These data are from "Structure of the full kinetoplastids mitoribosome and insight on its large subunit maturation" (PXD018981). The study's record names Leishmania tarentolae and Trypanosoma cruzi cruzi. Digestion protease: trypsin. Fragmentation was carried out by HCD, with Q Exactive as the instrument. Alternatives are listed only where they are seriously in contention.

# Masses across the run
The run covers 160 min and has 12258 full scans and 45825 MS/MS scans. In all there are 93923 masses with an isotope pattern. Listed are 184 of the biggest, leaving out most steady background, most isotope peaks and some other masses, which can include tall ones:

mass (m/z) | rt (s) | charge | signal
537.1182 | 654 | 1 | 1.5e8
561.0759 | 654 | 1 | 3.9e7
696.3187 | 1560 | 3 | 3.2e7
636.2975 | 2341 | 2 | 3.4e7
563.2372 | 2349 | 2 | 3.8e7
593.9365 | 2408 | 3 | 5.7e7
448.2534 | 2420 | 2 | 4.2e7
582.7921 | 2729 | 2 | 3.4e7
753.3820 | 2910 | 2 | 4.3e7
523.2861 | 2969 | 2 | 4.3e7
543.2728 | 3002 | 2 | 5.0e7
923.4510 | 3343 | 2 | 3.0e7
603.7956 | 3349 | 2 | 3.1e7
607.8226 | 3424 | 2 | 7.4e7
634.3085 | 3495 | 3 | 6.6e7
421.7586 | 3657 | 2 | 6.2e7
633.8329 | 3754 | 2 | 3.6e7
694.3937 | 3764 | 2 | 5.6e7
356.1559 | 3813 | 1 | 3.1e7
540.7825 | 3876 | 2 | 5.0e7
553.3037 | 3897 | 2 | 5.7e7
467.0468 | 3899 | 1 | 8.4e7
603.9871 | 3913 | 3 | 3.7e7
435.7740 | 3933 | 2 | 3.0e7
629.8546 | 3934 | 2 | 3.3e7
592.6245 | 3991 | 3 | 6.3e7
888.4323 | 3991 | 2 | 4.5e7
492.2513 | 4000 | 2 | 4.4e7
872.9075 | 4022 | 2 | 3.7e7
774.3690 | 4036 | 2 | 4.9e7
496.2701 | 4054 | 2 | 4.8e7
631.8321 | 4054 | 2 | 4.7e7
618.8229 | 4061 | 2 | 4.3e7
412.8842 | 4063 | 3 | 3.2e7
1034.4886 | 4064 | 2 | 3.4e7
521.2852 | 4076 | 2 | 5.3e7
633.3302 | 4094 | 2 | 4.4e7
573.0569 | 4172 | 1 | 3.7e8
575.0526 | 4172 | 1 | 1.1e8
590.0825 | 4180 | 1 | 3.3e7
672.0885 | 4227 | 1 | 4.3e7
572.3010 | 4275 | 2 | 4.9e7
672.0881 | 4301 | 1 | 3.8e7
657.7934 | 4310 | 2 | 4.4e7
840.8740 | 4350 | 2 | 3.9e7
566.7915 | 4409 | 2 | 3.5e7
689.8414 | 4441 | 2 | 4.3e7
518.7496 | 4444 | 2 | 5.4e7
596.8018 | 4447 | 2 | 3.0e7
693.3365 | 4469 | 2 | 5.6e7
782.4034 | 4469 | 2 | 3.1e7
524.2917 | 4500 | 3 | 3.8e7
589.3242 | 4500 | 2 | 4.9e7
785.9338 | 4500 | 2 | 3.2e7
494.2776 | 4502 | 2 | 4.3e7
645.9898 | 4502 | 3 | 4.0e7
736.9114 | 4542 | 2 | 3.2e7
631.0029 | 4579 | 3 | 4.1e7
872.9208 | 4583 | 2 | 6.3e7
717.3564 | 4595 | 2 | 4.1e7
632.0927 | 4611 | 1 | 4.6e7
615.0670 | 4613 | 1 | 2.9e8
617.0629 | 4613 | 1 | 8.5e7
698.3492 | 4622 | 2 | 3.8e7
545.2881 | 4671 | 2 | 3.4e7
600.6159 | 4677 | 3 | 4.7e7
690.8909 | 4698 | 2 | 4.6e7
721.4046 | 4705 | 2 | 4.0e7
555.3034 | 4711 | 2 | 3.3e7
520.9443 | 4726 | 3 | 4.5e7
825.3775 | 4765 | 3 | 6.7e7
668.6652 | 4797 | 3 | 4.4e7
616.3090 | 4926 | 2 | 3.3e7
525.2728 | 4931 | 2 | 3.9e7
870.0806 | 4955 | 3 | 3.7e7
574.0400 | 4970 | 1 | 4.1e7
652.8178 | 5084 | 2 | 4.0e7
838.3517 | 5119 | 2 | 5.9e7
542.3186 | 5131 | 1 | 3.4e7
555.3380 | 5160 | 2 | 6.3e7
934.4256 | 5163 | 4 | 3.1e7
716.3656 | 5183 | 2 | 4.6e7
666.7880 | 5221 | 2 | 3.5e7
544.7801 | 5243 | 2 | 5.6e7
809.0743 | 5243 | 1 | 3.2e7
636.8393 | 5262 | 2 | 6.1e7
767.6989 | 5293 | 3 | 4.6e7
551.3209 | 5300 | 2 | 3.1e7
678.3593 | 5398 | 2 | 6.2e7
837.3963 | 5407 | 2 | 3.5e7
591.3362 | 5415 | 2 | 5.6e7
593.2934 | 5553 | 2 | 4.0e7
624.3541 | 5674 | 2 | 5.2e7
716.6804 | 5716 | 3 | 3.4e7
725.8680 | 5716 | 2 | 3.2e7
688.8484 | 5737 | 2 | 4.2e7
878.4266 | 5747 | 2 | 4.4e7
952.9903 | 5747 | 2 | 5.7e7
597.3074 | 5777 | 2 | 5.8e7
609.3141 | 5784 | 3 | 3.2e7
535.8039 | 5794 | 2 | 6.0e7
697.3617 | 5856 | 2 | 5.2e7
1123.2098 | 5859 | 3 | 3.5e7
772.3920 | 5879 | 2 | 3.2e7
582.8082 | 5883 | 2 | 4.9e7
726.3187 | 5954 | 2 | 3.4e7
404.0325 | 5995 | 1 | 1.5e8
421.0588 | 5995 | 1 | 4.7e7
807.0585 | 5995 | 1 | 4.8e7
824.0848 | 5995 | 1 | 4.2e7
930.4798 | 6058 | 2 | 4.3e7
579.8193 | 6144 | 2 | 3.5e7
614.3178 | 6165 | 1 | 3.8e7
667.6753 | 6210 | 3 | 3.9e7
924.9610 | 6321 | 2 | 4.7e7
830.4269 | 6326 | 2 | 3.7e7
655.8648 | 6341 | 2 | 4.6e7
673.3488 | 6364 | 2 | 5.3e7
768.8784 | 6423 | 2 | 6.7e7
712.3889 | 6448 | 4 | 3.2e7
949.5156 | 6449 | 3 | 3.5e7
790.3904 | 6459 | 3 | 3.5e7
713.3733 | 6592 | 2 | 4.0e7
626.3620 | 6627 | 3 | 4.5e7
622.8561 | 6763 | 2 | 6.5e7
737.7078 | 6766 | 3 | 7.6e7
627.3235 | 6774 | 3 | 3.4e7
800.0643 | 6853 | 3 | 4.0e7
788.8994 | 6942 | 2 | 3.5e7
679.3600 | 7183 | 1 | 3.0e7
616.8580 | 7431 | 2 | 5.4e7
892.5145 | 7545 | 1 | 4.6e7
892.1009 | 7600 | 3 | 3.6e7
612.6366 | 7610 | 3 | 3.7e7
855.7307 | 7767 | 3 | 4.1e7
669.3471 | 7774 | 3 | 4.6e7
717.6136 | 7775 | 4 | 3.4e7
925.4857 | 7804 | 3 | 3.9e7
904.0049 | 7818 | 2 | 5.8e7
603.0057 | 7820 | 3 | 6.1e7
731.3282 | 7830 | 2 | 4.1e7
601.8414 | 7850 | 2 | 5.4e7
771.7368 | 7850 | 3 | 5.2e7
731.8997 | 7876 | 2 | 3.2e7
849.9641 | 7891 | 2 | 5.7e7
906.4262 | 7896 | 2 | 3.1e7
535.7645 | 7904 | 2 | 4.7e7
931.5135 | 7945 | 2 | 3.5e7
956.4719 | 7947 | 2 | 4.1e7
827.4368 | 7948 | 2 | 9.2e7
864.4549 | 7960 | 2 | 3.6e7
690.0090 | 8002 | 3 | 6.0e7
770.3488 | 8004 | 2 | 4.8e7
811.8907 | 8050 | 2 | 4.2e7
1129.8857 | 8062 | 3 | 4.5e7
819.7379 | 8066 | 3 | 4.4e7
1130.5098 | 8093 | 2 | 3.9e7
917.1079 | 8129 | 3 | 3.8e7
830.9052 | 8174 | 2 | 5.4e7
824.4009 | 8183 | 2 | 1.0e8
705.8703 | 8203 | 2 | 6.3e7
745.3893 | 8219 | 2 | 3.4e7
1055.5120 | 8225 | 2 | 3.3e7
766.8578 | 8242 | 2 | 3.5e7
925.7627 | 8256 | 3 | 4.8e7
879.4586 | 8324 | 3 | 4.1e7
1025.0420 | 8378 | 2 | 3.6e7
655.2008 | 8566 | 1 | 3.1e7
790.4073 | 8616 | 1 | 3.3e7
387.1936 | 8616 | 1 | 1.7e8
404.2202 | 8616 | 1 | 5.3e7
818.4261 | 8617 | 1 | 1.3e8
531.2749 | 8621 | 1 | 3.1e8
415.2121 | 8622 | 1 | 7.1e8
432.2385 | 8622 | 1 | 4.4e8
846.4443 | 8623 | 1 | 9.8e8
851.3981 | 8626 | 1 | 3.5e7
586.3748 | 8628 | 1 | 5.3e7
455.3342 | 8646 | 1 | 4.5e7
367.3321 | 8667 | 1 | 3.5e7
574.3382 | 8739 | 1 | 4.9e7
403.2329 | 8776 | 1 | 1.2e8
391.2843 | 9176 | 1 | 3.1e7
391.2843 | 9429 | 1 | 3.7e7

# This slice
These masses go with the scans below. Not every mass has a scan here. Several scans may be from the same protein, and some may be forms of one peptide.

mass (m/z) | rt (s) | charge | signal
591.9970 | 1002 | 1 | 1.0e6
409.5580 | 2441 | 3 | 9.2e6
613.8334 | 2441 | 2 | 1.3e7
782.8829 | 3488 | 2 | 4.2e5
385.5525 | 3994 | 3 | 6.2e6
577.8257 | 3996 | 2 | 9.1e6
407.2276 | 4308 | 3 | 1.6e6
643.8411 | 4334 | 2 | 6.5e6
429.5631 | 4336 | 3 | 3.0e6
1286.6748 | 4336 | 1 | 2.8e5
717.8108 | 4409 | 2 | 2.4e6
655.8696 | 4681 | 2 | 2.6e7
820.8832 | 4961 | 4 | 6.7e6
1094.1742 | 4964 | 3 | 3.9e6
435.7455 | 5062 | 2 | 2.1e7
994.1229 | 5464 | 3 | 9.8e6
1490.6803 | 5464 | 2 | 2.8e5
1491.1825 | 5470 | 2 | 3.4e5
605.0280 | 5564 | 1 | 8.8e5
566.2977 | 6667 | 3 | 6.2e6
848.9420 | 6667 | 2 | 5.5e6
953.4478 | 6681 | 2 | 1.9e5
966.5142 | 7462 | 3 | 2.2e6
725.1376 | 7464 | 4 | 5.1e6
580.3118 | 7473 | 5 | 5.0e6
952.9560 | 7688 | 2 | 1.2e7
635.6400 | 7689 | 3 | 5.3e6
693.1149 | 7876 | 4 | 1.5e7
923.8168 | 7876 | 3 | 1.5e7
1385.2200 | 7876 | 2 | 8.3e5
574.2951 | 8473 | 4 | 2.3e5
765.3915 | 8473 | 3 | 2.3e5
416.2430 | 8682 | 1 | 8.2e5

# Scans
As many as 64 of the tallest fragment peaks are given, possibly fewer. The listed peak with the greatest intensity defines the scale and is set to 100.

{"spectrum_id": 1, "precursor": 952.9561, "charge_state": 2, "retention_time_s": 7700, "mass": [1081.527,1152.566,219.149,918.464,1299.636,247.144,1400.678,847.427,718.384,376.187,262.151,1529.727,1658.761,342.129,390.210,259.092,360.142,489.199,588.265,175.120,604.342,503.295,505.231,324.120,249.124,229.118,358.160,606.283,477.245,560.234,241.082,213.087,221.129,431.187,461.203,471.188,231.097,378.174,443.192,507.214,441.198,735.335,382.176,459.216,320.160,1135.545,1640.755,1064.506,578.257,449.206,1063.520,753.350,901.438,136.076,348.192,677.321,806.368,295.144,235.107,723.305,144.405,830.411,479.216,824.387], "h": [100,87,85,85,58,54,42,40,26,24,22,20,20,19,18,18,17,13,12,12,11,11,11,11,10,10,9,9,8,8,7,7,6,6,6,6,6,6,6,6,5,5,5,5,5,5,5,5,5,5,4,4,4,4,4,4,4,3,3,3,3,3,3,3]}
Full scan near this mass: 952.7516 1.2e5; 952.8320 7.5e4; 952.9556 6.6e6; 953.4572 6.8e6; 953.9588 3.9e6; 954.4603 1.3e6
Likeliest peptide: FVEETFAYAENTLQSR [0.99]
From: Uncharacterized protein (LtaPh_1507700, A0A640KDV4)
Identified fragments: Imm-Y = 136.076; y1 = 175.120; internal-ET-18 = 213.087; a2 = 219.149; internal-TF-28 = 221.129; internal-VE = 229.118; internal-ET = 231.097; internal-AY = 235.107; internal-EE-18 = 241.082; b2 = 247.144; internal-TF = 249.124; internal-EE = 259.092; y2 = 262.151; internal-TFA = 320.160; internal-EET-18 = 342.129; a3 = 348.192; internal-VEE = 358.160; internal-EET = 360.142; b3 = 376.187; internal-FAY = 382.176; y3 = 390.210; internal-ETFA = 449.206; y4 = 503.295; b4 = 505.231; b5-18 = 588.265; y5 = 604.342; b5 = 606.283; y6 = 718.384; b6-18 = 735.335; b6 = 753.350; b7-18 = 806.368; b7 = 824.387; y7 = 847.427; y8-17 = 901.438; y8 = 918.464; y9-18 = 1063.520; y9-17 = 1064.506; y9 = 1081.527; y10-17 = 1135.545; y10 = 1152.566; y11 = 1299.636; y12 = 1400.678; y13 = 1529.727; y14-18 = 1640.755; y14 = 1658.761

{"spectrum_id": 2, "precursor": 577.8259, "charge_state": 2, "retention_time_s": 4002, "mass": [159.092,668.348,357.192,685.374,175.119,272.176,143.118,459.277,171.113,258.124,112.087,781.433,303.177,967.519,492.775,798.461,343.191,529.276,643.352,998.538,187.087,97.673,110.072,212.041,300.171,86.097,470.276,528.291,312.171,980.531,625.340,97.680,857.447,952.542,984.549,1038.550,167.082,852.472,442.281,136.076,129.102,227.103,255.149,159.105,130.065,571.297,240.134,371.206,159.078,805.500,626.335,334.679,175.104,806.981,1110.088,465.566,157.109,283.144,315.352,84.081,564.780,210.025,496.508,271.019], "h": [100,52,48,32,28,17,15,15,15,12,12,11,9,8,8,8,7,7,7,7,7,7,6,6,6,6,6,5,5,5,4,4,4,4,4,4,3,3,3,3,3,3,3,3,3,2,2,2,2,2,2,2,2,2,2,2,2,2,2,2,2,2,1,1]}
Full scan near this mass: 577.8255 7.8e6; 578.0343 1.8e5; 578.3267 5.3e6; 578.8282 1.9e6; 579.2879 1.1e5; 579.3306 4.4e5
Likeliest peptide: VAWLPERQR [0.99]
From: Uncharacterized protein (LtaPh_1507700, A0A640KDV4)
Identified fragments: Imm-L/I = 86.097; Imm-R-17 = 112.087; a2 = 143.118; y1-18 = 157.109; Imm-W = 159.092; b2 = 171.113; y1 = 175.119; internal-PE = 227.103; internal-AW = 258.124; internal-WL-28 = 272.176; internal-WL = 300.171; y2 = 303.177; y5-17^2 = 334.679; y5^2 = 343.191; b3 = 357.192; internal-AWL = 371.206; a4 = 442.281; y3 = 459.277; b4 = 470.276; y7^2 = 492.775; y8^2 = 528.291; y4-17 = 571.297; y5-17 = 668.348; y5 = 685.374; y6-17 = 781.433; y6 = 798.461; b7 = 852.472; a8 = 952.542; y7-17 = 967.519; b8 = 980.531; y8-17 = 1038.550

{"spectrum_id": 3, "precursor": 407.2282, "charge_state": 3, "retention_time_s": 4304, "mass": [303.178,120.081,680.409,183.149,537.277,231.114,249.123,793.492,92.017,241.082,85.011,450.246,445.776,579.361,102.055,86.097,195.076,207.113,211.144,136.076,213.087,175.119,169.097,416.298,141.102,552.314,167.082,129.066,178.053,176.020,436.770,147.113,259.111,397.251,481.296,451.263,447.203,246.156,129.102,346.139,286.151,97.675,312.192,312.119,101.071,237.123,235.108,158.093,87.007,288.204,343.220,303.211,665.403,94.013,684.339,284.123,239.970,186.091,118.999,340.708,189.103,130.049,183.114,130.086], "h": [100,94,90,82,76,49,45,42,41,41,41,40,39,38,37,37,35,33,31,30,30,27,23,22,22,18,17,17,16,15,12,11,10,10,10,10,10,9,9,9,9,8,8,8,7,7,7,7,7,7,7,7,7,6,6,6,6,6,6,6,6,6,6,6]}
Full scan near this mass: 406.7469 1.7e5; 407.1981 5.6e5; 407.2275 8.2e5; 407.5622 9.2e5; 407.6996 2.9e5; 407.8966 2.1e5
Likeliest peptide: EEAPLTYLRK [0.99]
From: Uncharacterized protein (LtaPh_1507700, A0A640KDV4)
Identified fragments: Imm-L/I = 86.097; a1 = 102.055; y1-18 = 129.102; y1-17 = 130.086; Imm-Y = 136.076; y1 = 147.113; b2-18 = 241.082; y2 = 303.211; b3-18 = 312.119; internal-PLT = 312.192; y5^2 = 340.708; y6^2 = 397.251; y3 = 416.298; y7-18^2 = 436.770; y7^2 = 445.776; y8^2 = 481.296; y4 = 579.361; y5 = 680.409; y6 = 793.492

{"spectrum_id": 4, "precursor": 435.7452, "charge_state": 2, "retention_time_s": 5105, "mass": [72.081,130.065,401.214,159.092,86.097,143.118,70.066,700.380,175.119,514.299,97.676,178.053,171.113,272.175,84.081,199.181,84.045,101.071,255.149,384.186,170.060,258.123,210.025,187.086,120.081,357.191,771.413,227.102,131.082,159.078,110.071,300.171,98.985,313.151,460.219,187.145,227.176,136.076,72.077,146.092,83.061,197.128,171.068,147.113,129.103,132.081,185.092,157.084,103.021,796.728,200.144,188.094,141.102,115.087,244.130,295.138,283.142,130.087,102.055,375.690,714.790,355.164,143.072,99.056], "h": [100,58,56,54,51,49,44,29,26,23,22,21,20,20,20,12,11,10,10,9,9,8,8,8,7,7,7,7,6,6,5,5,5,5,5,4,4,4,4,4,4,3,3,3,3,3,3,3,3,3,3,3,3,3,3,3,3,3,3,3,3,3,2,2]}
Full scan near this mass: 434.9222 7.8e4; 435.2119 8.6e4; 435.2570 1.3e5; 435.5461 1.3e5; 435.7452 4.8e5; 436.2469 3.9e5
Against scan 2, this peptide measures about 284.16 Da lighter. Shared peaks include that scan's b2, b3 and y1. Moved by the same mass: scan 2's y5 to 401.214 (y3 here), y6 to 514.299 (y4 here).
Likeliest peptide: VAWLPER [0.99]
From: Uncharacterized protein (LtaPh_1507700, A0A640KDV4)
Identified fragments: Imm-P = 70.066; Imm-V = 72.081; Imm-E-18 = 84.045; Imm-L/I = 86.097; Imm-E = 102.055; a2 = 143.118; Imm-W = 159.092; b2 = 171.113; y1 = 175.119; internal-PE = 227.102; internal-AW = 258.123; internal-WL-28 = 272.175; internal-WL = 300.171; b3 = 357.191; y3-17 = 384.186; y3 = 401.214; y4 = 514.299; y5 = 700.380; y6 = 771.413

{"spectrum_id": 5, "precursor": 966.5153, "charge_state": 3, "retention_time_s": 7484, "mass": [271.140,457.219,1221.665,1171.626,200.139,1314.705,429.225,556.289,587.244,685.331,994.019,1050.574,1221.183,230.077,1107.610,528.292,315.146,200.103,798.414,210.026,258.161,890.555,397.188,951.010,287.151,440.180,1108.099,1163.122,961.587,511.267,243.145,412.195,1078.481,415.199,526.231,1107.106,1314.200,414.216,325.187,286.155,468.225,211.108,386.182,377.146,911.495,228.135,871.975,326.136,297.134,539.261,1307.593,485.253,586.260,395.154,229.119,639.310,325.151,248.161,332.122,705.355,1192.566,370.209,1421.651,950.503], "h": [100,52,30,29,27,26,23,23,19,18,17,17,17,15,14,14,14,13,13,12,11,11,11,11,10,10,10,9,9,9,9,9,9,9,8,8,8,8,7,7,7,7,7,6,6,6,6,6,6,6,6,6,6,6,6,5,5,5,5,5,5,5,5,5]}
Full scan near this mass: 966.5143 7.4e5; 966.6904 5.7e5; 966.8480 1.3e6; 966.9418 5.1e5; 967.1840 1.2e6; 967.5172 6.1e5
Likeliest peptide: AAQWVELLSSAHQTREEAPLTYLRK [0.90]
From: Uncharacterized protein (LtaPh_1507700, A0A640KDV4)
Identified fragments: internal-AQ = 200.103; y3-17^2 = 200.139; internal-VE-18 = 211.108; internal-VE = 229.119; a3 = 243.145; internal-WV-28 = 258.161; b3 = 271.140; internal-WV = 286.155; internal-QW-28 = 287.151; internal-QW = 315.146; internal-AQW = 386.182; internal-WVE-18 = 397.188; internal-QWV = 414.216; internal-WVE = 415.199; a4 = 429.225; b4 = 457.219; internal-AQWV = 485.253; a5 = 528.292; b5-17 = 539.261; b5 = 556.289; b6 = 685.331; b7 = 798.414; y7 = 890.555; b8 = 911.495; y16^2 = 950.503; y8 = 961.587; y17^2 = 994.019; y18^2 = 1050.574; y19^2 = 1107.106; y19^2 M+1 = 1107.610; y20-17^2 = 1163.122; y20^2 = 1171.626; y22^2 = 1314.200

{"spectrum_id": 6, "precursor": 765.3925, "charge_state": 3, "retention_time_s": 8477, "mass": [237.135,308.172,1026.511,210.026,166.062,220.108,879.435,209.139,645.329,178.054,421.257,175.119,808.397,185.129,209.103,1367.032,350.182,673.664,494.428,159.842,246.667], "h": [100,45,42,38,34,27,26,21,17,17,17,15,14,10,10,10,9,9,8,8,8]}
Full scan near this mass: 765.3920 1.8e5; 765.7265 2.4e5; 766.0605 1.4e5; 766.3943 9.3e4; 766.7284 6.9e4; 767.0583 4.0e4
Likeliest peptide: VHALLASDEGFKFAYSGPQTR [0.90]
From: Uncharacterized protein (LtaPh_1507700, A0A640KDV4)
Identified fragments: y1 = 175.119; internal-AL = 185.129; internal-HA = 209.103; a2 = 209.139; b2 = 237.135; b3 = 308.172; b4 = 421.257; y6 = 645.329; y7 = 808.397; y8 = 879.435; y9 = 1026.511

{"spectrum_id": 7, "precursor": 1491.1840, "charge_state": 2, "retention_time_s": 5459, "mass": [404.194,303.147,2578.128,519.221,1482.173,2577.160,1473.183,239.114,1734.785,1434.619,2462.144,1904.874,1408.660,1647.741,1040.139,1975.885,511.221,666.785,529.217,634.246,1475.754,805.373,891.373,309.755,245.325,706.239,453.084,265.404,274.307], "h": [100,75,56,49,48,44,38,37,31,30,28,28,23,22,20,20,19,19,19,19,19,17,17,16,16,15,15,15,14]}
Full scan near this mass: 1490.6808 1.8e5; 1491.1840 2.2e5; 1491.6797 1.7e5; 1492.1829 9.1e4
Likeliest peptide: SESATAAASQTAGISGRPSSAGGSSGLDDTHF as its M+1 isotope [0.90]
From: Uncharacterized protein (LtaPh_1507700, A0A640KDV4)
Identified fragments: internal-TH = 239.114; y2 = 303.147; y3 = 404.194; y4 = 519.221; b6-18 = 529.217; y5 = 634.246; y8 = 891.373; y15 = 1434.619; precursor-17^2 = 1482.173; y17 = 1647.741; y18 = 1734.785; y20 = 1904.874; y21 = 1975.885; b28 = 2462.144; b29 = 2577.160

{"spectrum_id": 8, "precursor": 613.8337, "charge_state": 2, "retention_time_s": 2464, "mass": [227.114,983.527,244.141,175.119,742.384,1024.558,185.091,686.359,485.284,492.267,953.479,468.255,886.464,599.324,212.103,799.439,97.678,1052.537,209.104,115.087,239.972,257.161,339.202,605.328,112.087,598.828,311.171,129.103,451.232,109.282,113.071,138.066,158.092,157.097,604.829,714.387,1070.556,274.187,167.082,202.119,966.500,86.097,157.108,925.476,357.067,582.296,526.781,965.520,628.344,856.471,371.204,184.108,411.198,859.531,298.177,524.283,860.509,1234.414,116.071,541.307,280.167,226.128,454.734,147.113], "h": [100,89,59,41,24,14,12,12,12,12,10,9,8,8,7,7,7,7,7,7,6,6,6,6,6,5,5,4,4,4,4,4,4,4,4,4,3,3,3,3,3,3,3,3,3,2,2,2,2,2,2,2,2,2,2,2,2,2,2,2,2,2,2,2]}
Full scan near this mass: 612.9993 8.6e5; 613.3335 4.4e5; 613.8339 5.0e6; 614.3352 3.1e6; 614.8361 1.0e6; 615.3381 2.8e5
Likeliest peptide: SRPSLSNPNVR [0.99]
From: Uncharacterized protein (LtaPh_1507700, A0A640KDV4)
Identified fragments: Imm-L/I = 86.097; Imm-R-17 = 112.087; internal-PS-28 = 157.097; y1-18 = 157.108; y1-17 = 158.092; internal-PS-18 = 167.082; y1 = 175.119; internal-NP-28 = 184.108; internal-PS = 185.091; internal-NP = 212.103; b2-18 = 226.128; b2-17 = 227.114; b2 = 244.141; y2-17 = 257.161; y2 = 274.187; internal-PSL-18 = 280.167; internal-PSL = 298.177; internal-PNV = 311.171; y3-17 = 371.204; b4-17 = 411.198; y4-17 = 468.255; y4 = 485.284; y9^2 = 492.267; b5-17 = 524.283; b10^2 = 526.781; b5 = 541.307; y5-17 = 582.296; y5 = 599.324; precursor-18^2 = 604.829; precursor-17^2 = 605.328; b6 = 628.344; y6 = 686.359; a7 = 714.387; b7 = 742.384; y7 = 799.439; y8 = 886.464; b9 = 953.479; y9-18 = 965.520; y9-17 = 966.500; y9 = 983.527; a10 = 1024.558; b10 = 1052.537

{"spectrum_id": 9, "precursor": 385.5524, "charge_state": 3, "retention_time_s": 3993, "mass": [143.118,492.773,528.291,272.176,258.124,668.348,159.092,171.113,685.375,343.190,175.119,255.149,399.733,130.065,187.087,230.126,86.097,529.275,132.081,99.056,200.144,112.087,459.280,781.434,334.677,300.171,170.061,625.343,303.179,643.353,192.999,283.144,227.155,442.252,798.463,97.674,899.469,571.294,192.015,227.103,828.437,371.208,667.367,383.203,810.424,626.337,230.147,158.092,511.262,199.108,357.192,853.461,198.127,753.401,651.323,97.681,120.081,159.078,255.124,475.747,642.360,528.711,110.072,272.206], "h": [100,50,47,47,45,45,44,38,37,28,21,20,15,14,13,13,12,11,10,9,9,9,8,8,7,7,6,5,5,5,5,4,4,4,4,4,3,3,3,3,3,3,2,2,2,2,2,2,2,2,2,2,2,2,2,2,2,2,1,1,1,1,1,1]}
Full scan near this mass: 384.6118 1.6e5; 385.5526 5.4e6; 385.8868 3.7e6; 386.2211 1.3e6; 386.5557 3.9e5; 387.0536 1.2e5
The same neutral mass as scan 2, in a different charge state and at about the same time. Shared peaks include that scan's y1, y2, y3, y5, y5^2, y6, y7^2 and y8^2.
Likeliest peptide: VAWLPERQR [0.99]
From: Uncharacterized protein (LtaPh_1507700, A0A640KDV4)
Identified fragments: Imm-L/I = 86.097; Imm-R-17 = 112.087; a2 = 143.118; y1-17 = 158.092; Imm-W = 159.092; b2 = 171.113; y1 = 175.119; internal-PE-28 = 199.108; internal-PE = 227.103; internal-AW = 258.124; internal-WL-28 = 272.176; internal-WL = 300.171; y2 = 303.179; y5-17^2 = 334.677; y5^2 = 343.190; b3 = 357.192; internal-AWL = 371.208; internal-PER = 383.203; y6^2 = 399.733; y3-17 = 442.252; y3 = 459.280; y7^2 = 492.773; internal-PERQ = 511.262; y8^2 = 528.291; y4-17 = 571.294; y5-18 = 667.367; y5-17 = 668.348; y5 = 685.375; y6-17 = 781.434; y6 = 798.463

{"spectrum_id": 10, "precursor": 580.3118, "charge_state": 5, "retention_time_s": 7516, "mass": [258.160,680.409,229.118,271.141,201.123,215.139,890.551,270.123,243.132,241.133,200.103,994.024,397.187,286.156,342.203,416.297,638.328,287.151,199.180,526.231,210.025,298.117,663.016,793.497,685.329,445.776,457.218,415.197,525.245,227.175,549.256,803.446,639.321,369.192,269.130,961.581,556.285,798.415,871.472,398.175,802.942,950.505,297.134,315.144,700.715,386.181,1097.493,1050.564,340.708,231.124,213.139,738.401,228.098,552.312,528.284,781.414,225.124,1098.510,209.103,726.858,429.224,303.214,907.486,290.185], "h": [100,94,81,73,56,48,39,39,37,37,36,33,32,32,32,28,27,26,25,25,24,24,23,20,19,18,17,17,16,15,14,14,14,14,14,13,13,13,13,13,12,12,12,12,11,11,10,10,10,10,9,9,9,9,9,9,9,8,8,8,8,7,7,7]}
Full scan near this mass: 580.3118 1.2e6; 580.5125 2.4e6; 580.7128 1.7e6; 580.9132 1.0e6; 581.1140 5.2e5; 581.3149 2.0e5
The same neutral mass as scan 5, in a different charge state. Recurring here: that scan's b5, b6, b7, y7, y8, y16^2, y17^2 and y18^2.
Likeliest peptide: AAQWVELLSSAHQTREEAPLTYLRK [0.99]
From: Uncharacterized protein (LtaPh_1507700, A0A640KDV4)
Identified fragments: b3 = 271.141; y4^2 = 290.185; y2 = 303.214; y5^2 = 340.708; internal-VEL = 342.203; internal-AQW = 386.181; internal-WVE-18 = 397.187; internal-WVE = 415.197; y3 = 416.297; a4 = 429.224; y7^2 = 445.776; b4 = 457.218; internal-WVEL = 528.284; b5 = 556.285; b12-18^2 = 638.328; y17^3 = 663.016; y5 = 680.409; b6 = 685.329; y18^3 = 700.715; y19^3 = 738.401; y20^3 = 781.414; y6 = 793.497; b7 = 798.415; y13^2 = 802.942; y13^2 M+1 = 803.446; y14^2 = 871.472; y7 = 890.551; y16^2 = 950.505; y8 = 961.581; y17^2 = 994.024; y18^2 = 1050.564

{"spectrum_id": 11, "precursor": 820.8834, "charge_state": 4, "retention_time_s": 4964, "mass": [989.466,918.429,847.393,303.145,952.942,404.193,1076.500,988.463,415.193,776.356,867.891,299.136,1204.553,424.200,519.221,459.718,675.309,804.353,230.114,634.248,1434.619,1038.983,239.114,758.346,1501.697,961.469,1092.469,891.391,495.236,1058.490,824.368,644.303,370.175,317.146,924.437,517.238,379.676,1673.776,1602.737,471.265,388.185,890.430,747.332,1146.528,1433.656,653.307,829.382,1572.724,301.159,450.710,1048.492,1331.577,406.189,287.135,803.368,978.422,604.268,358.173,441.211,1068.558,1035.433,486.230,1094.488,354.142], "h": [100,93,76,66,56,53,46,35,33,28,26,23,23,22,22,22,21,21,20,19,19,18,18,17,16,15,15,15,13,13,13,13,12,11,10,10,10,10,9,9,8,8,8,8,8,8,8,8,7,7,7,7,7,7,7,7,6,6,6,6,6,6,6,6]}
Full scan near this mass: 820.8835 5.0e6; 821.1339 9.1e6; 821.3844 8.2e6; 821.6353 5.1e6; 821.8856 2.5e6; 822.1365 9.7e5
Likeliest peptide: SGRSESATAAASQTAGISGRPSSAGGSSGLDDTHF [0.99]
From: Uncharacterized protein (LtaPh_1507700, A0A640KDV4)
Identified fragments: internal-QT = 230.114; internal-TH = 239.114; internal-ASQ = 287.135; internal-SQT-18 = 299.136; b3 = 301.159; y2 = 303.145; internal-SQT = 317.146; internal-DTH = 354.142; internal-AASQ = 358.173; b8-18^2 = 379.676; internal-ASQT = 388.185; y3 = 404.193; b9-18^2 = 415.193; b9^2 = 424.200; b10-18^2 = 450.710; b10^2 = 459.718; b11-18^2 = 486.230; b11^2 = 495.236; b5 = 517.238; y4 = 519.221; b6 = 604.268; y5 = 634.248; b14-18^2 = 644.303; b14^2 = 653.307; b7 = 675.309; y6 = 747.332; b8-18 = 758.346; b8 = 776.356; y7 = 804.353; y17^2 = 824.368; b9-18 = 829.382; b9 = 847.393; y18^2 = 867.891; a10 = 890.430; y8 = 891.391; b10 = 918.429; y19^2 = 924.437; y20^2 = 952.942; a11 = 961.469; y9 = 978.422; y21^2 = 988.463; b11 = 989.466; y10 = 1035.433; y22^2 = 1038.983; b12-18 = 1058.490; b12 = 1076.500; y11 = 1092.469; y24^2 = 1146.528; b13 = 1204.553; b16 = 1433.656; y15 = 1434.619; y16-18 = 1572.724; b19-17 = 1673.776

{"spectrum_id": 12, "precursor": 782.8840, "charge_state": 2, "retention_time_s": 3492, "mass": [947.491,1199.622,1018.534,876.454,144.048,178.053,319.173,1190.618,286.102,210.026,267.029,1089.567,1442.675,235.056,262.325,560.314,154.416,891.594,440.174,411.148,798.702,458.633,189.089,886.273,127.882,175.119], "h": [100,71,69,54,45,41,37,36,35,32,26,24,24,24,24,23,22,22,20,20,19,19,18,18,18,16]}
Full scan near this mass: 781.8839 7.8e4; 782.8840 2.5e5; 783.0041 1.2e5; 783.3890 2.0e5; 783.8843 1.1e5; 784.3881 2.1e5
Likeliest peptide: SESATAAASQTAGISGR [0.99]
From: Uncharacterized protein (LtaPh_1507700, A0A640KDV4)
Identified fragments: y1 = 175.119; a2 = 189.089; b3-18 = 286.102; y3 = 319.173; y6 = 560.314; y9 = 876.454; y10 = 947.491; y11 = 1018.534; y12 = 1089.567; y13 = 1190.618

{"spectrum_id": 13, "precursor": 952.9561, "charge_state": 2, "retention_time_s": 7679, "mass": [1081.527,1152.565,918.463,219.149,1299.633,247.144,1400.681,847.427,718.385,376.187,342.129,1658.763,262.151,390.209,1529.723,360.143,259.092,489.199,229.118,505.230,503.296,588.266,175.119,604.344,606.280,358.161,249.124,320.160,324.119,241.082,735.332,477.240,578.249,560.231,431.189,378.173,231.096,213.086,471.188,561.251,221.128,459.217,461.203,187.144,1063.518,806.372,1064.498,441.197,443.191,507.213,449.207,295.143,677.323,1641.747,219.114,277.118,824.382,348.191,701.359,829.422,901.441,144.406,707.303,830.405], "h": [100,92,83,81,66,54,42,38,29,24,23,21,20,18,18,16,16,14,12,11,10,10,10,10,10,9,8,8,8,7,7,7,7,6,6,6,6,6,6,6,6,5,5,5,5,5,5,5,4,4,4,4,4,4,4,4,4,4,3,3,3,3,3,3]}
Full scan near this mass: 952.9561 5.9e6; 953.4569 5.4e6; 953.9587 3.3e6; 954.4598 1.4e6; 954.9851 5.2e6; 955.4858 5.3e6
Same precursor as scan 1 and at about the same time. The peaks in common include scan 1's y7, y8, y9, y10, y11, y12, y13 and y14.
Likeliest peptide: FVEETFAYAENTLQSR [0.99]
From: Uncharacterized protein (LtaPh_1507700, A0A640KDV4)
Identified fragments: y1 = 175.119; internal-ET-18 = 213.086; internal-FA = 219.114; a2 = 219.149; internal-TF-28 = 221.128; internal-VE = 229.118; internal-ET = 231.096; internal-EE-18 = 241.082; b2 = 247.144; internal-TF = 249.124; internal-EE = 259.092; y2 = 262.151; internal-TFA = 320.160; internal-EET-18 = 342.129; a3 = 348.191; internal-VEE = 358.161; internal-EET = 360.143; b3 = 376.187; y3 = 390.209; internal-ETFA = 449.207; y4 = 503.296; b4 = 505.230; b5-18 = 588.266; y5 = 604.344; b5 = 606.280; y6-17 = 701.359; y6 = 718.385; b6-18 = 735.332; b7-18 = 806.372; b7 = 824.382; y7-18 = 829.422; y7-17 = 830.405; y7 = 847.427; y8-17 = 901.441; y8 = 918.463; y9-18 = 1063.518; y9-17 = 1064.498; y9 = 1081.527; y10 = 1152.565; y11 = 1299.633; y12 = 1400.681; y13 = 1529.723; y14-17 = 1641.747; y14 = 1658.763

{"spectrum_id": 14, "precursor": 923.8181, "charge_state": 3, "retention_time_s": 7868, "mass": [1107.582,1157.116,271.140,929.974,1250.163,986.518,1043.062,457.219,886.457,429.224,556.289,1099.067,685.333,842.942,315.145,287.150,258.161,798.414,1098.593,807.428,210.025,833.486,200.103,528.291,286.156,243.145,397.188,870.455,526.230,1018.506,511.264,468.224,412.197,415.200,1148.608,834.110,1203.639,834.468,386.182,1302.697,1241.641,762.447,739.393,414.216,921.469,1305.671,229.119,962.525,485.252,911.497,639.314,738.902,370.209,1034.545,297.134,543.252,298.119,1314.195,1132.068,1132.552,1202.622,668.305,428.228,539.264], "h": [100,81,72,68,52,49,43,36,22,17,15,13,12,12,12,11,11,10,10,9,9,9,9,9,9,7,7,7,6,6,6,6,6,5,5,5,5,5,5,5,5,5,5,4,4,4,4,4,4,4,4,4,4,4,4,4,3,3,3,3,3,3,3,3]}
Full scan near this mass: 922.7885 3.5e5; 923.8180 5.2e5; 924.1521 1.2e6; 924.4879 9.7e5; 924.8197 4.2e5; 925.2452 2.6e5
Compared with scan 10, this peptide measures about 128.09 Da lighter. The peaks in common include scan 10's b3, b4, b5, b6 and b7. Shifted by that mass, divided by the ion's charge: scan 10's y7 to 762.447 (y6 here), y8 to 833.486 (y7 here), y13^2 to 738.902 (y12^2 here), y14^2 to 807.428 (y13^2 here), y16^2 to 886.457 (y15^2 here).
Likeliest peptide: AAQWVELLSSAHQTREEAPLTYLR [0.99]
From: Uncharacterized protein (LtaPh_1507700, A0A640KDV4)
Identified fragments: internal-AQ = 200.103; internal-VE = 229.119; a3 = 243.145; internal-WV-28 = 258.161; b3 = 271.140; internal-WV = 286.156; internal-QW-28 = 287.150; internal-QW = 315.145; internal-AQW = 386.182; internal-WVE-18 = 397.188; internal-QWV = 414.216; internal-WVE = 415.200; a4 = 429.224; b4 = 457.219; internal-AQWV = 485.252; a5 = 528.291; b5-17 = 539.264; b5 = 556.289; b6-17 = 668.305; b6 = 685.333; y12^2 = 738.902; y6 = 762.447; b7 = 798.414; y13^2 = 807.428; y7 = 833.486; y14^2 = 842.942; y15^2 = 886.457; b8 = 911.497; y16-17^2 = 921.469; y16^2 = 929.974; y8 = 962.525; y17^2 = 986.518; y18-17^2 = 1034.545; y18^2 = 1043.062; y19-17^2 = 1099.067; y19^2 = 1107.582; y20-17^2 = 1148.608; y20^2 = 1157.116; b22^2 = 1241.641; y21^2 = 1250.163; y22-17^2 = 1305.671; y22^2 = 1314.195

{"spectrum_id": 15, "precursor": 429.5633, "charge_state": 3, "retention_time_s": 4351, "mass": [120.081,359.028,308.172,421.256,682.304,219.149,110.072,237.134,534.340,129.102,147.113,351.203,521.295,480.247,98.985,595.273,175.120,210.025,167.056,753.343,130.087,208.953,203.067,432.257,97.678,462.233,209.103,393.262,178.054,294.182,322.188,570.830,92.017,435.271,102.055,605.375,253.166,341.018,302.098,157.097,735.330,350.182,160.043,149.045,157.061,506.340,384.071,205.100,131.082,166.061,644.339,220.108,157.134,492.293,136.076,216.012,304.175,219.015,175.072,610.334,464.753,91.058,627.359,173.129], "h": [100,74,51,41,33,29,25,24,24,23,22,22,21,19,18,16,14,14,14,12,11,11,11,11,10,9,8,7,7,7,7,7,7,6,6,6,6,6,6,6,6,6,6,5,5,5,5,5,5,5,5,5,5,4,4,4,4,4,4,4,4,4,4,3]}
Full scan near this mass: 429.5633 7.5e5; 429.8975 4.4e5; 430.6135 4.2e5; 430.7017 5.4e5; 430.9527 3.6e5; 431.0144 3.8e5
Compared with scan 6, this peptide measures about 1007.49 Da lighter. The peaks in common include that scan's b2, b3 and b4.
Likeliest peptide: VHALLASDEGFK [0.99]
From: Uncharacterized protein (LtaPh_1507700, A0A640KDV4)
Identified fragments: Imm-E = 102.055; Imm-H = 110.072; Imm-F = 120.081; y1-18 = 129.102; y1-17 = 130.087; y1 = 147.113; internal-SD-28 = 175.072; internal-SD = 203.067; internal-HA = 209.103; b2 = 237.134; y2 = 294.182; internal-DEG = 302.098; b3 = 308.172; internal-HAL = 322.188; y3 = 351.203; a4 = 393.262; b4 = 421.256; internal-HALL = 435.271; y4-18 = 462.233; y4 = 480.247; b5 = 534.340; y5 = 595.273; b6 = 605.375; y6 = 682.304; y7-18 = 735.330; y7 = 753.343

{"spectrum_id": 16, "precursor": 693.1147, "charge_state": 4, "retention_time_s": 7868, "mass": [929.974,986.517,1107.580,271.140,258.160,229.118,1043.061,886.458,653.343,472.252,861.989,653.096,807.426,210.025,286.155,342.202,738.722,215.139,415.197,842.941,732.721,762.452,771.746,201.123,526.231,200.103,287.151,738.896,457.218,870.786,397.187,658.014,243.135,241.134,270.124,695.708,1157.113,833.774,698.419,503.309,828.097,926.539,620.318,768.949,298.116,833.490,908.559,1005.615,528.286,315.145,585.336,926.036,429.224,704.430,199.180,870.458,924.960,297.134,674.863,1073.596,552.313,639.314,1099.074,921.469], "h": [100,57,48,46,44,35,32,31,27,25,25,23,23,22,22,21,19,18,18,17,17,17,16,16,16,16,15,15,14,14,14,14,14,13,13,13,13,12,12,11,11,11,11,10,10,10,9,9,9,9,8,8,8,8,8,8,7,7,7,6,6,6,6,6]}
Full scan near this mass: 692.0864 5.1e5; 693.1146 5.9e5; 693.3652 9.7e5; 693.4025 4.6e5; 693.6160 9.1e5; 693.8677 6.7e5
The same neutral mass as scan 14, in a different charge state and at about the same time. The peaks in common include that scan's y13^2, y14^2, y15^2, y16^2, y17^2, y18^2, y19^2 and y20^2.
Likeliest peptide: AAQWVELLSSAHQTREEAPLTYLR [0.99]
From: Uncharacterized protein (LtaPh_1507700, A0A640KDV4)
Identified fragments: internal-AQ = 200.103; internal-LS = 201.123; internal-LT = 215.139; internal-VE = 229.118; internal-EL = 243.135; internal-WV-28 = 258.160; b3 = 271.140; internal-WV = 286.155; internal-QW-28 = 287.151; internal-QW = 315.145; internal-VEL = 342.202; internal-WVE-18 = 397.187; internal-WVE = 415.197; a4 = 429.224; b4 = 457.218; internal-WVEL = 528.286; y4 = 552.313; y16^3 = 620.318; y17^3 = 658.014; y11^2 = 674.863; y18^3 = 695.708; y19^3 = 738.722; y12^2 = 738.896; y6 = 762.452; y20^3 = 771.746; y13^2 = 807.426; y7 = 833.490; y21^3 = 833.774; y14^2 = 842.941; y15^2 = 886.458; y16-17^2 = 921.469; y16^2 = 929.974; y17^2 = 986.517; y18^2 = 1043.061; y19-17^2 = 1099.074; y19^2 = 1107.580; y20^2 = 1157.113
Looks chimeric with: LNKWEFRVPPLLIPAER, 3+, precursor 693.40. Ions: y4 = 472.252; y5 = 585.336; y6 = 698.419; y8 = 908.559; y9 = 1005.615; b8 = 1073.596

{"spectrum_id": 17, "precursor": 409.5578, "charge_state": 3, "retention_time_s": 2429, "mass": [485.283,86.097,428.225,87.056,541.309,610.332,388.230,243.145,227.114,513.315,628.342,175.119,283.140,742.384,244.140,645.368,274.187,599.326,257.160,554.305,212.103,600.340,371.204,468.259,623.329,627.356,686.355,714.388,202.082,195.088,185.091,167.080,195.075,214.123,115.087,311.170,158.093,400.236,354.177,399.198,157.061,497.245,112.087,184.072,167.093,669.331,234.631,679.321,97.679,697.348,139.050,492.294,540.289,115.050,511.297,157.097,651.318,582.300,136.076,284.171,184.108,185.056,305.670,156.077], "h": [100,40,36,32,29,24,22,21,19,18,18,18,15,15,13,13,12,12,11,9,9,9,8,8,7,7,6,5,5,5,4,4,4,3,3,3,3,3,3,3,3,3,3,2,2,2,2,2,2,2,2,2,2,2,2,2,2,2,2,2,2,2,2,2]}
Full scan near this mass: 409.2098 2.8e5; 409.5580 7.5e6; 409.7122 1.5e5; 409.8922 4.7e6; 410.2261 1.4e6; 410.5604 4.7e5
Same neutral mass as scan 8, at another charge. Shared peaks include that scan's b5, b6, b7, y1, y2, y4, y5 and y6.
Likeliest peptide: SRPSLSNPNVR [0.99]
From: Uncharacterized protein (LtaPh_1507700, A0A640KDV4)
Identified fragments: Imm-L/I = 86.097; Imm-N = 87.056; Imm-R-17 = 112.087; internal-PS-28 = 157.097; y1-17 = 158.093; internal-PS-18 = 167.080; y1 = 175.119; internal-SN-18 = 184.072; internal-NP-28 = 184.108; internal-PS = 185.091; internal-SN = 202.082; internal-NP = 212.103; b2-17 = 227.114; y4-17^2 = 234.631; y4^2 = 243.145; b2 = 244.140; y2-17 = 257.160; y2 = 274.187; b6-18^2 = 305.670; internal-PNV = 311.170; y3-17 = 371.204; y3 = 388.230; b4 = 428.225; y4-17 = 468.259; y4 = 485.283; a5 = 513.315; b5 = 541.309; y5-17 = 582.300; y5 = 599.326; b6-18 = 610.332; b6 = 628.342; y6-17 = 669.331; y6 = 686.355; a7 = 714.388; b7 = 742.384

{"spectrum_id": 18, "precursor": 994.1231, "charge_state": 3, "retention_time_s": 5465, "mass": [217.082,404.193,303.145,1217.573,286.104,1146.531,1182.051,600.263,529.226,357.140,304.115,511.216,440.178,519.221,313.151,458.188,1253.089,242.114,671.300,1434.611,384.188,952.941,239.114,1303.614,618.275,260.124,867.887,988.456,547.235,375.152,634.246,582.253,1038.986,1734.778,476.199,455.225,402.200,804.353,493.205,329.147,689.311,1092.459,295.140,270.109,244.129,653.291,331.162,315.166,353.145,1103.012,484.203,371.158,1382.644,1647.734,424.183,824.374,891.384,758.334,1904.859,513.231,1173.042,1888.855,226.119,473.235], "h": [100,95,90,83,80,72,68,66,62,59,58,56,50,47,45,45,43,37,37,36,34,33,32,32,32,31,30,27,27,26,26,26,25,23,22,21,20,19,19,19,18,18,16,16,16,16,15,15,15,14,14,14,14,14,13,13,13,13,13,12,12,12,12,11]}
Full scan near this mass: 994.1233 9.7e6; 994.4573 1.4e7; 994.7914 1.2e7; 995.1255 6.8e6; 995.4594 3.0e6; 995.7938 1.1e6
Relative to scan 11, the neutral mass is about 300.16 Da lighter. The peaks in common include scan 11's y11, y15, y17^2, y18^2, y20^2, y21^2, y22^2 and y24^2. Moved by the same mass: scan 11's b5 to 217.082 (b2 here), b6 to 304.115 (b3 here), b7 to 375.152 (b4 here), b8 to 476.199 (b5 here), b9 to 547.235 (b6 here).
Likeliest peptide: SESATAAASQTAGISGRPSSAGGSSGLDDTHF [0.99]
From: Uncharacterized protein (LtaPh_1507700, A0A640KDV4)
Identified fragments: b2 = 217.082; internal-ATA-18 = 226.119; internal-TH = 239.114; internal-SAT-18 = 242.114; internal-ATA = 244.129; internal-SAT = 260.124; b3-18 = 286.104; y2 = 303.145; b3 = 304.115; internal-ATAA = 315.166; internal-SATA = 331.162; b4-18 = 357.140; b4 = 375.152; y3 = 404.193; b5-18 = 458.188; b5 = 476.199; y4 = 519.221; b6-18 = 529.226; b6 = 547.235; y12^2 = 582.253; b7-18 = 600.263; b7 = 618.275; y5 = 634.246; b8-18 = 671.300; b8 = 689.311; b9-18 = 758.334; y7 = 804.353; y17^2 = 824.374; y18^2 = 867.887; y8 = 891.384; y20^2 = 952.941; y21^2 = 988.456; y22^2 = 1038.986; y11 = 1092.459; y23^2 = 1103.012; y24^2 = 1146.531; y25-18^2 = 1173.042; y25^2 = 1182.051; y26^2 = 1217.573; y27^2 = 1253.089; y28^2 = 1303.614; y30^2 = 1382.644; y15 = 1434.611; y17 = 1647.734; y18 = 1734.778; y20 = 1904.859

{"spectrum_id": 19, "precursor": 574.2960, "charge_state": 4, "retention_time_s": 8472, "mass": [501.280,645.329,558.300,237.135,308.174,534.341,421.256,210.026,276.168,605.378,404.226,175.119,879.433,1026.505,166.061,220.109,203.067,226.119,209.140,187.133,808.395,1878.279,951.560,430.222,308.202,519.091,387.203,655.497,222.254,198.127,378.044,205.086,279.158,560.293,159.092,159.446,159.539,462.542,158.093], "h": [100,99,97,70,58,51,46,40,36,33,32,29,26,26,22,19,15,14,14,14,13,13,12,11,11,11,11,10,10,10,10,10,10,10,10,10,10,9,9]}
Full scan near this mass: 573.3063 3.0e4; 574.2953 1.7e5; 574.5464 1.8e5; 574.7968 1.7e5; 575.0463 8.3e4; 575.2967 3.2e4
The same neutral mass as scan 6, at another charge and at about the same time. Shared peaks include that scan's b2, b3, b4, y1, y6, y7, y8 and y9.
Likeliest peptide: VHALLASDEGFKFAYSGPQTR [0.99]
From: Uncharacterized protein (LtaPh_1507700, A0A640KDV4)
Identified fragments: y1-17 = 158.093; y1 = 175.119; internal-SD = 203.067; a2 = 209.140; internal-PQ = 226.119; b2 = 237.135; y2 = 276.168; b3 = 308.174; y3-17 = 387.203; y3 = 404.226; b4 = 421.256; y4 = 501.280; b5 = 534.341; y5 = 558.300; b6 = 605.378; y6 = 645.329; y7 = 808.395; y8 = 879.433; y9 = 1026.505

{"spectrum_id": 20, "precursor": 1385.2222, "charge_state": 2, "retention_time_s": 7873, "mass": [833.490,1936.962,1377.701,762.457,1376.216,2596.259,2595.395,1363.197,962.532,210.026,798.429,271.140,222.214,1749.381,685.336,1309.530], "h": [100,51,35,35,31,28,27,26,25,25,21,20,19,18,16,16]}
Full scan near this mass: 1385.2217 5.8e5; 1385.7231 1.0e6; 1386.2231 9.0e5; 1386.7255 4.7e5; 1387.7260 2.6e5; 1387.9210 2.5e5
The same neutral mass as scan 16, at another charge and at about the same time. Shared peaks include scan 16's b3, y6 and y7.
Likeliest peptide: AAQWVELLSSAHQTREEAPLTYLR [0.90]
From: Uncharacterized protein (LtaPh_1507700, A0A640KDV4)
Identified fragments: b3 = 271.140; b6 = 685.336; y6 = 762.457; b7 = 798.429; y7 = 833.490; y8 = 962.532; precursor-18^2 = 1376.216; b17 = 1936.962

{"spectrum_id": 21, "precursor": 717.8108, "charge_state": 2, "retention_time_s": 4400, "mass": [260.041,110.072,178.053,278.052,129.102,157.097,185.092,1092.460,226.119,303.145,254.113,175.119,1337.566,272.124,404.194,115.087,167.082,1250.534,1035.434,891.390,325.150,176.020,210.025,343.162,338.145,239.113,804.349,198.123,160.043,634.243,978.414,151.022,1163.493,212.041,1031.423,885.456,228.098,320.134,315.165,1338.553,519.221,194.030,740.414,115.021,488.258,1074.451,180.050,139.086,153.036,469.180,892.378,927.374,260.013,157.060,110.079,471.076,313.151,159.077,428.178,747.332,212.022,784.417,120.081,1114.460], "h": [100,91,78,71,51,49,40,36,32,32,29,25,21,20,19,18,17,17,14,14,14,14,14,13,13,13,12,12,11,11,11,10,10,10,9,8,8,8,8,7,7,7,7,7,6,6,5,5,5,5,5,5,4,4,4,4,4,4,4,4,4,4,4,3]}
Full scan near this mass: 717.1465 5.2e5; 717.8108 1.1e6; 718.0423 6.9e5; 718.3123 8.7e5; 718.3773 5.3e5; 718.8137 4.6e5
Relative to scan 18, this peptide measures about 1545.74 Da lighter. Shared peaks include scan 18's y2, y3, y4, y5, y7, y8 and y11.
Likeliest peptide: PSSAGGSSGLDDTHF [0.99]
From: Uncharacterized protein (LtaPh_1507700, A0A640KDV4)
Identified fragments: Imm-H = 110.072; Imm-F = 120.081; a2 = 157.097; internal-SA = 159.077; b2-18 = 167.082; b2 = 185.092; internal-TH = 239.113; b3-18 = 254.113; b3 = 272.124; y2 = 303.145; a4 = 315.165; b4-18 = 325.150; b4 = 343.162; y3 = 404.194; y4 = 519.221; y5 = 634.243; y6 = 747.332; y7 = 804.349; y8 = 891.390; y9 = 978.414; b12 = 1031.423; y10 = 1035.434; y11-18 = 1074.451; y11 = 1092.460; b13-18 = 1114.460; y12 = 1163.493; y13 = 1250.534; y14 = 1337.566

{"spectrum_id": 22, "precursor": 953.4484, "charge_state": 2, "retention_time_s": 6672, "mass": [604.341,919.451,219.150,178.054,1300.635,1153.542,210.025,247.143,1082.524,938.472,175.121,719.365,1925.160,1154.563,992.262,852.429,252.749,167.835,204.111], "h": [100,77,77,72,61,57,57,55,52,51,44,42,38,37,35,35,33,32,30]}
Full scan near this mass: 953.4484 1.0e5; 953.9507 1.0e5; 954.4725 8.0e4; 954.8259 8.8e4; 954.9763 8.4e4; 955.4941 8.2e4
Against scan 1, the neutral mass is about 0.98 Da heavier. Recurring here: that scan's b2, y1 and y5. Moved by the same mass: that scan's y6 to 719.365, y8 to 919.451, y9 to 1082.524, y10 to 1153.542, y11 to 1300.635.
Likeliest peptide: FVEETFAYAEN(deam)TLQSR [0.98]
From: Uncharacterized protein (LtaPh_1507700, A0A640KDV4)
Identified fragments: y1 = 175.121; a2 = 219.150; b2 = 247.143; y5 = 604.341; y6 = 719.365; y8 = 919.451; y9 = 1082.524; y10 = 1153.542; y11 = 1300.635

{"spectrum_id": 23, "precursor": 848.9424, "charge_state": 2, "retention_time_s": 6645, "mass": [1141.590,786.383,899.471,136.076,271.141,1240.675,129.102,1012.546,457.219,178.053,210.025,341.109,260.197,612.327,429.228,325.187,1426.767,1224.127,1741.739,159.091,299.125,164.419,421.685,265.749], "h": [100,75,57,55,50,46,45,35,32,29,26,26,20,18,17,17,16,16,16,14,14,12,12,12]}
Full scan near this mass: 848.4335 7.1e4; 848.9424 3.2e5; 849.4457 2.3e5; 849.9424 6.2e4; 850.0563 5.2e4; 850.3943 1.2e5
Likeliest peptide: AAQWVELLSSAHQTR [0.99]
From: Uncharacterized protein (LtaPh_1507700, A0A640KDV4)
Identified fragments: Imm-W = 159.091; b3 = 271.141; a4 = 429.228; b4 = 457.219; y5 = 612.327; y7 = 786.383; y8 = 899.471; y9 = 1012.546; y10 = 1141.590; y11 = 1240.675; y12 = 1426.767

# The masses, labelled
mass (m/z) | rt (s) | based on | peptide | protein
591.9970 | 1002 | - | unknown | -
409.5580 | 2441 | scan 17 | SRPSLSNPNVR | Uncharacterized protein (A0A640KDV4)
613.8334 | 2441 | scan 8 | SRPSLSNPNVR | Uncharacterized protein (A0A640KDV4)
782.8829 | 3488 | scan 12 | SESATAAASQTAGISGR | Uncharacterized protein (A0A640KDV4)
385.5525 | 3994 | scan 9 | VAWLPERQR | Uncharacterized protein (A0A640KDV4)
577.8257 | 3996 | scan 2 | VAWLPERQR | Uncharacterized protein (A0A640KDV4)
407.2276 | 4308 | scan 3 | EEAPLTYLRK | Uncharacterized protein (A0A640KDV4)
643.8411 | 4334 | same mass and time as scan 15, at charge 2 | VHALLASDEGFK | Uncharacterized protein (A0A640KDV4)
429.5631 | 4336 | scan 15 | VHALLASDEGFK | Uncharacterized protein (A0A640KDV4)
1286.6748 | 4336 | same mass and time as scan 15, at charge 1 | VHALLASDEGFK | Uncharacterized protein (A0A640KDV4)
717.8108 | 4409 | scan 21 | PSSAGGSSGLDDTHF | Uncharacterized protein (A0A640KDV4)
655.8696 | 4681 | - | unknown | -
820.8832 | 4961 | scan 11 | SGRSESATAAASQTAGISGRPSSAGGSSGLDDTHF | Uncharacterized protein (A0A640KDV4)
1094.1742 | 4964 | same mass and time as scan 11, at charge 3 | SGRSESATAAASQTAGISGRPSSAGGSSGLDDTHF | Uncharacterized protein (A0A640KDV4)
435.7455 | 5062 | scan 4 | VAWLPER | Uncharacterized protein (A0A640KDV4)
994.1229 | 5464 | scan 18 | SESATAAASQTAGISGRPSSAGGSSGLDDTHF | Uncharacterized protein (A0A640KDV4)
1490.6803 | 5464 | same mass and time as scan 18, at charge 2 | SESATAAASQTAGISGRPSSAGGSSGLDDTHF | Uncharacterized protein (A0A640KDV4)
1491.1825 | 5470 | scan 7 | SESATAAASQTAGISGRPSSAGGSSGLDDTHF as its M+1 isotope | Uncharacterized protein (A0A640KDV4)
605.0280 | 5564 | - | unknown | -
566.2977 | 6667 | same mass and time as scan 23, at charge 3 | AAQWVELLSSAHQTR | Uncharacterized protein (A0A640KDV4)
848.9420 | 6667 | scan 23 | AAQWVELLSSAHQTR | Uncharacterized protein (A0A640KDV4)
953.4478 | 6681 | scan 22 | FVEETFAYAEN(deam)TLQSR | Uncharacterized protein (A0A640KDV4)
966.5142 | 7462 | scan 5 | AAQWVELLSSAHQTREEAPLTYLRK | Uncharacterized protein (A0A640KDV4)
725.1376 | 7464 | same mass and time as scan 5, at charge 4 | AAQWVELLSSAHQTREEAPLTYLRK | Uncharacterized protein (A0A640KDV4)
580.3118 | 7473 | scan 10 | AAQWVELLSSAHQTREEAPLTYLRK | Uncharacterized protein (A0A640KDV4)
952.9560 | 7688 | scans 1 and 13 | FVEETFAYAENTLQSR | Uncharacterized protein (A0A640KDV4)
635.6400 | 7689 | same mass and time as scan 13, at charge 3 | FVEETFAYAENTLQSR | Uncharacterized protein (A0A640KDV4)
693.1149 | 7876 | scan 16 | AAQWVELLSSAHQTREEAPLTYLR | Uncharacterized protein (A0A640KDV4)
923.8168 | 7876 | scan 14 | AAQWVELLSSAHQTREEAPLTYLR | Uncharacterized protein (A0A640KDV4)
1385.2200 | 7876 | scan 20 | AAQWVELLSSAHQTREEAPLTYLR | Uncharacterized protein (A0A640KDV4)
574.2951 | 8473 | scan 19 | VHALLASDEGFKFAYSGPQTR | Uncharacterized protein (A0A640KDV4)
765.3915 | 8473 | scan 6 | VHALLASDEGFKFAYSGPQTR | Uncharacterized protein (A0A640KDV4)
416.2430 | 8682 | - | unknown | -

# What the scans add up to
- Scans 1, 2, 3, 4, 5, 6, 7, 8, 9, 10, 11, 12, 13, 14, 15, 16, 17, 18, 19, 20, 21, 22 and 23: 14 peptides of Uncharacterized protein (LtaPh_1507700, A0A640KDV4). These scans cover residues 472-553 and 621-655 of its 655 residues.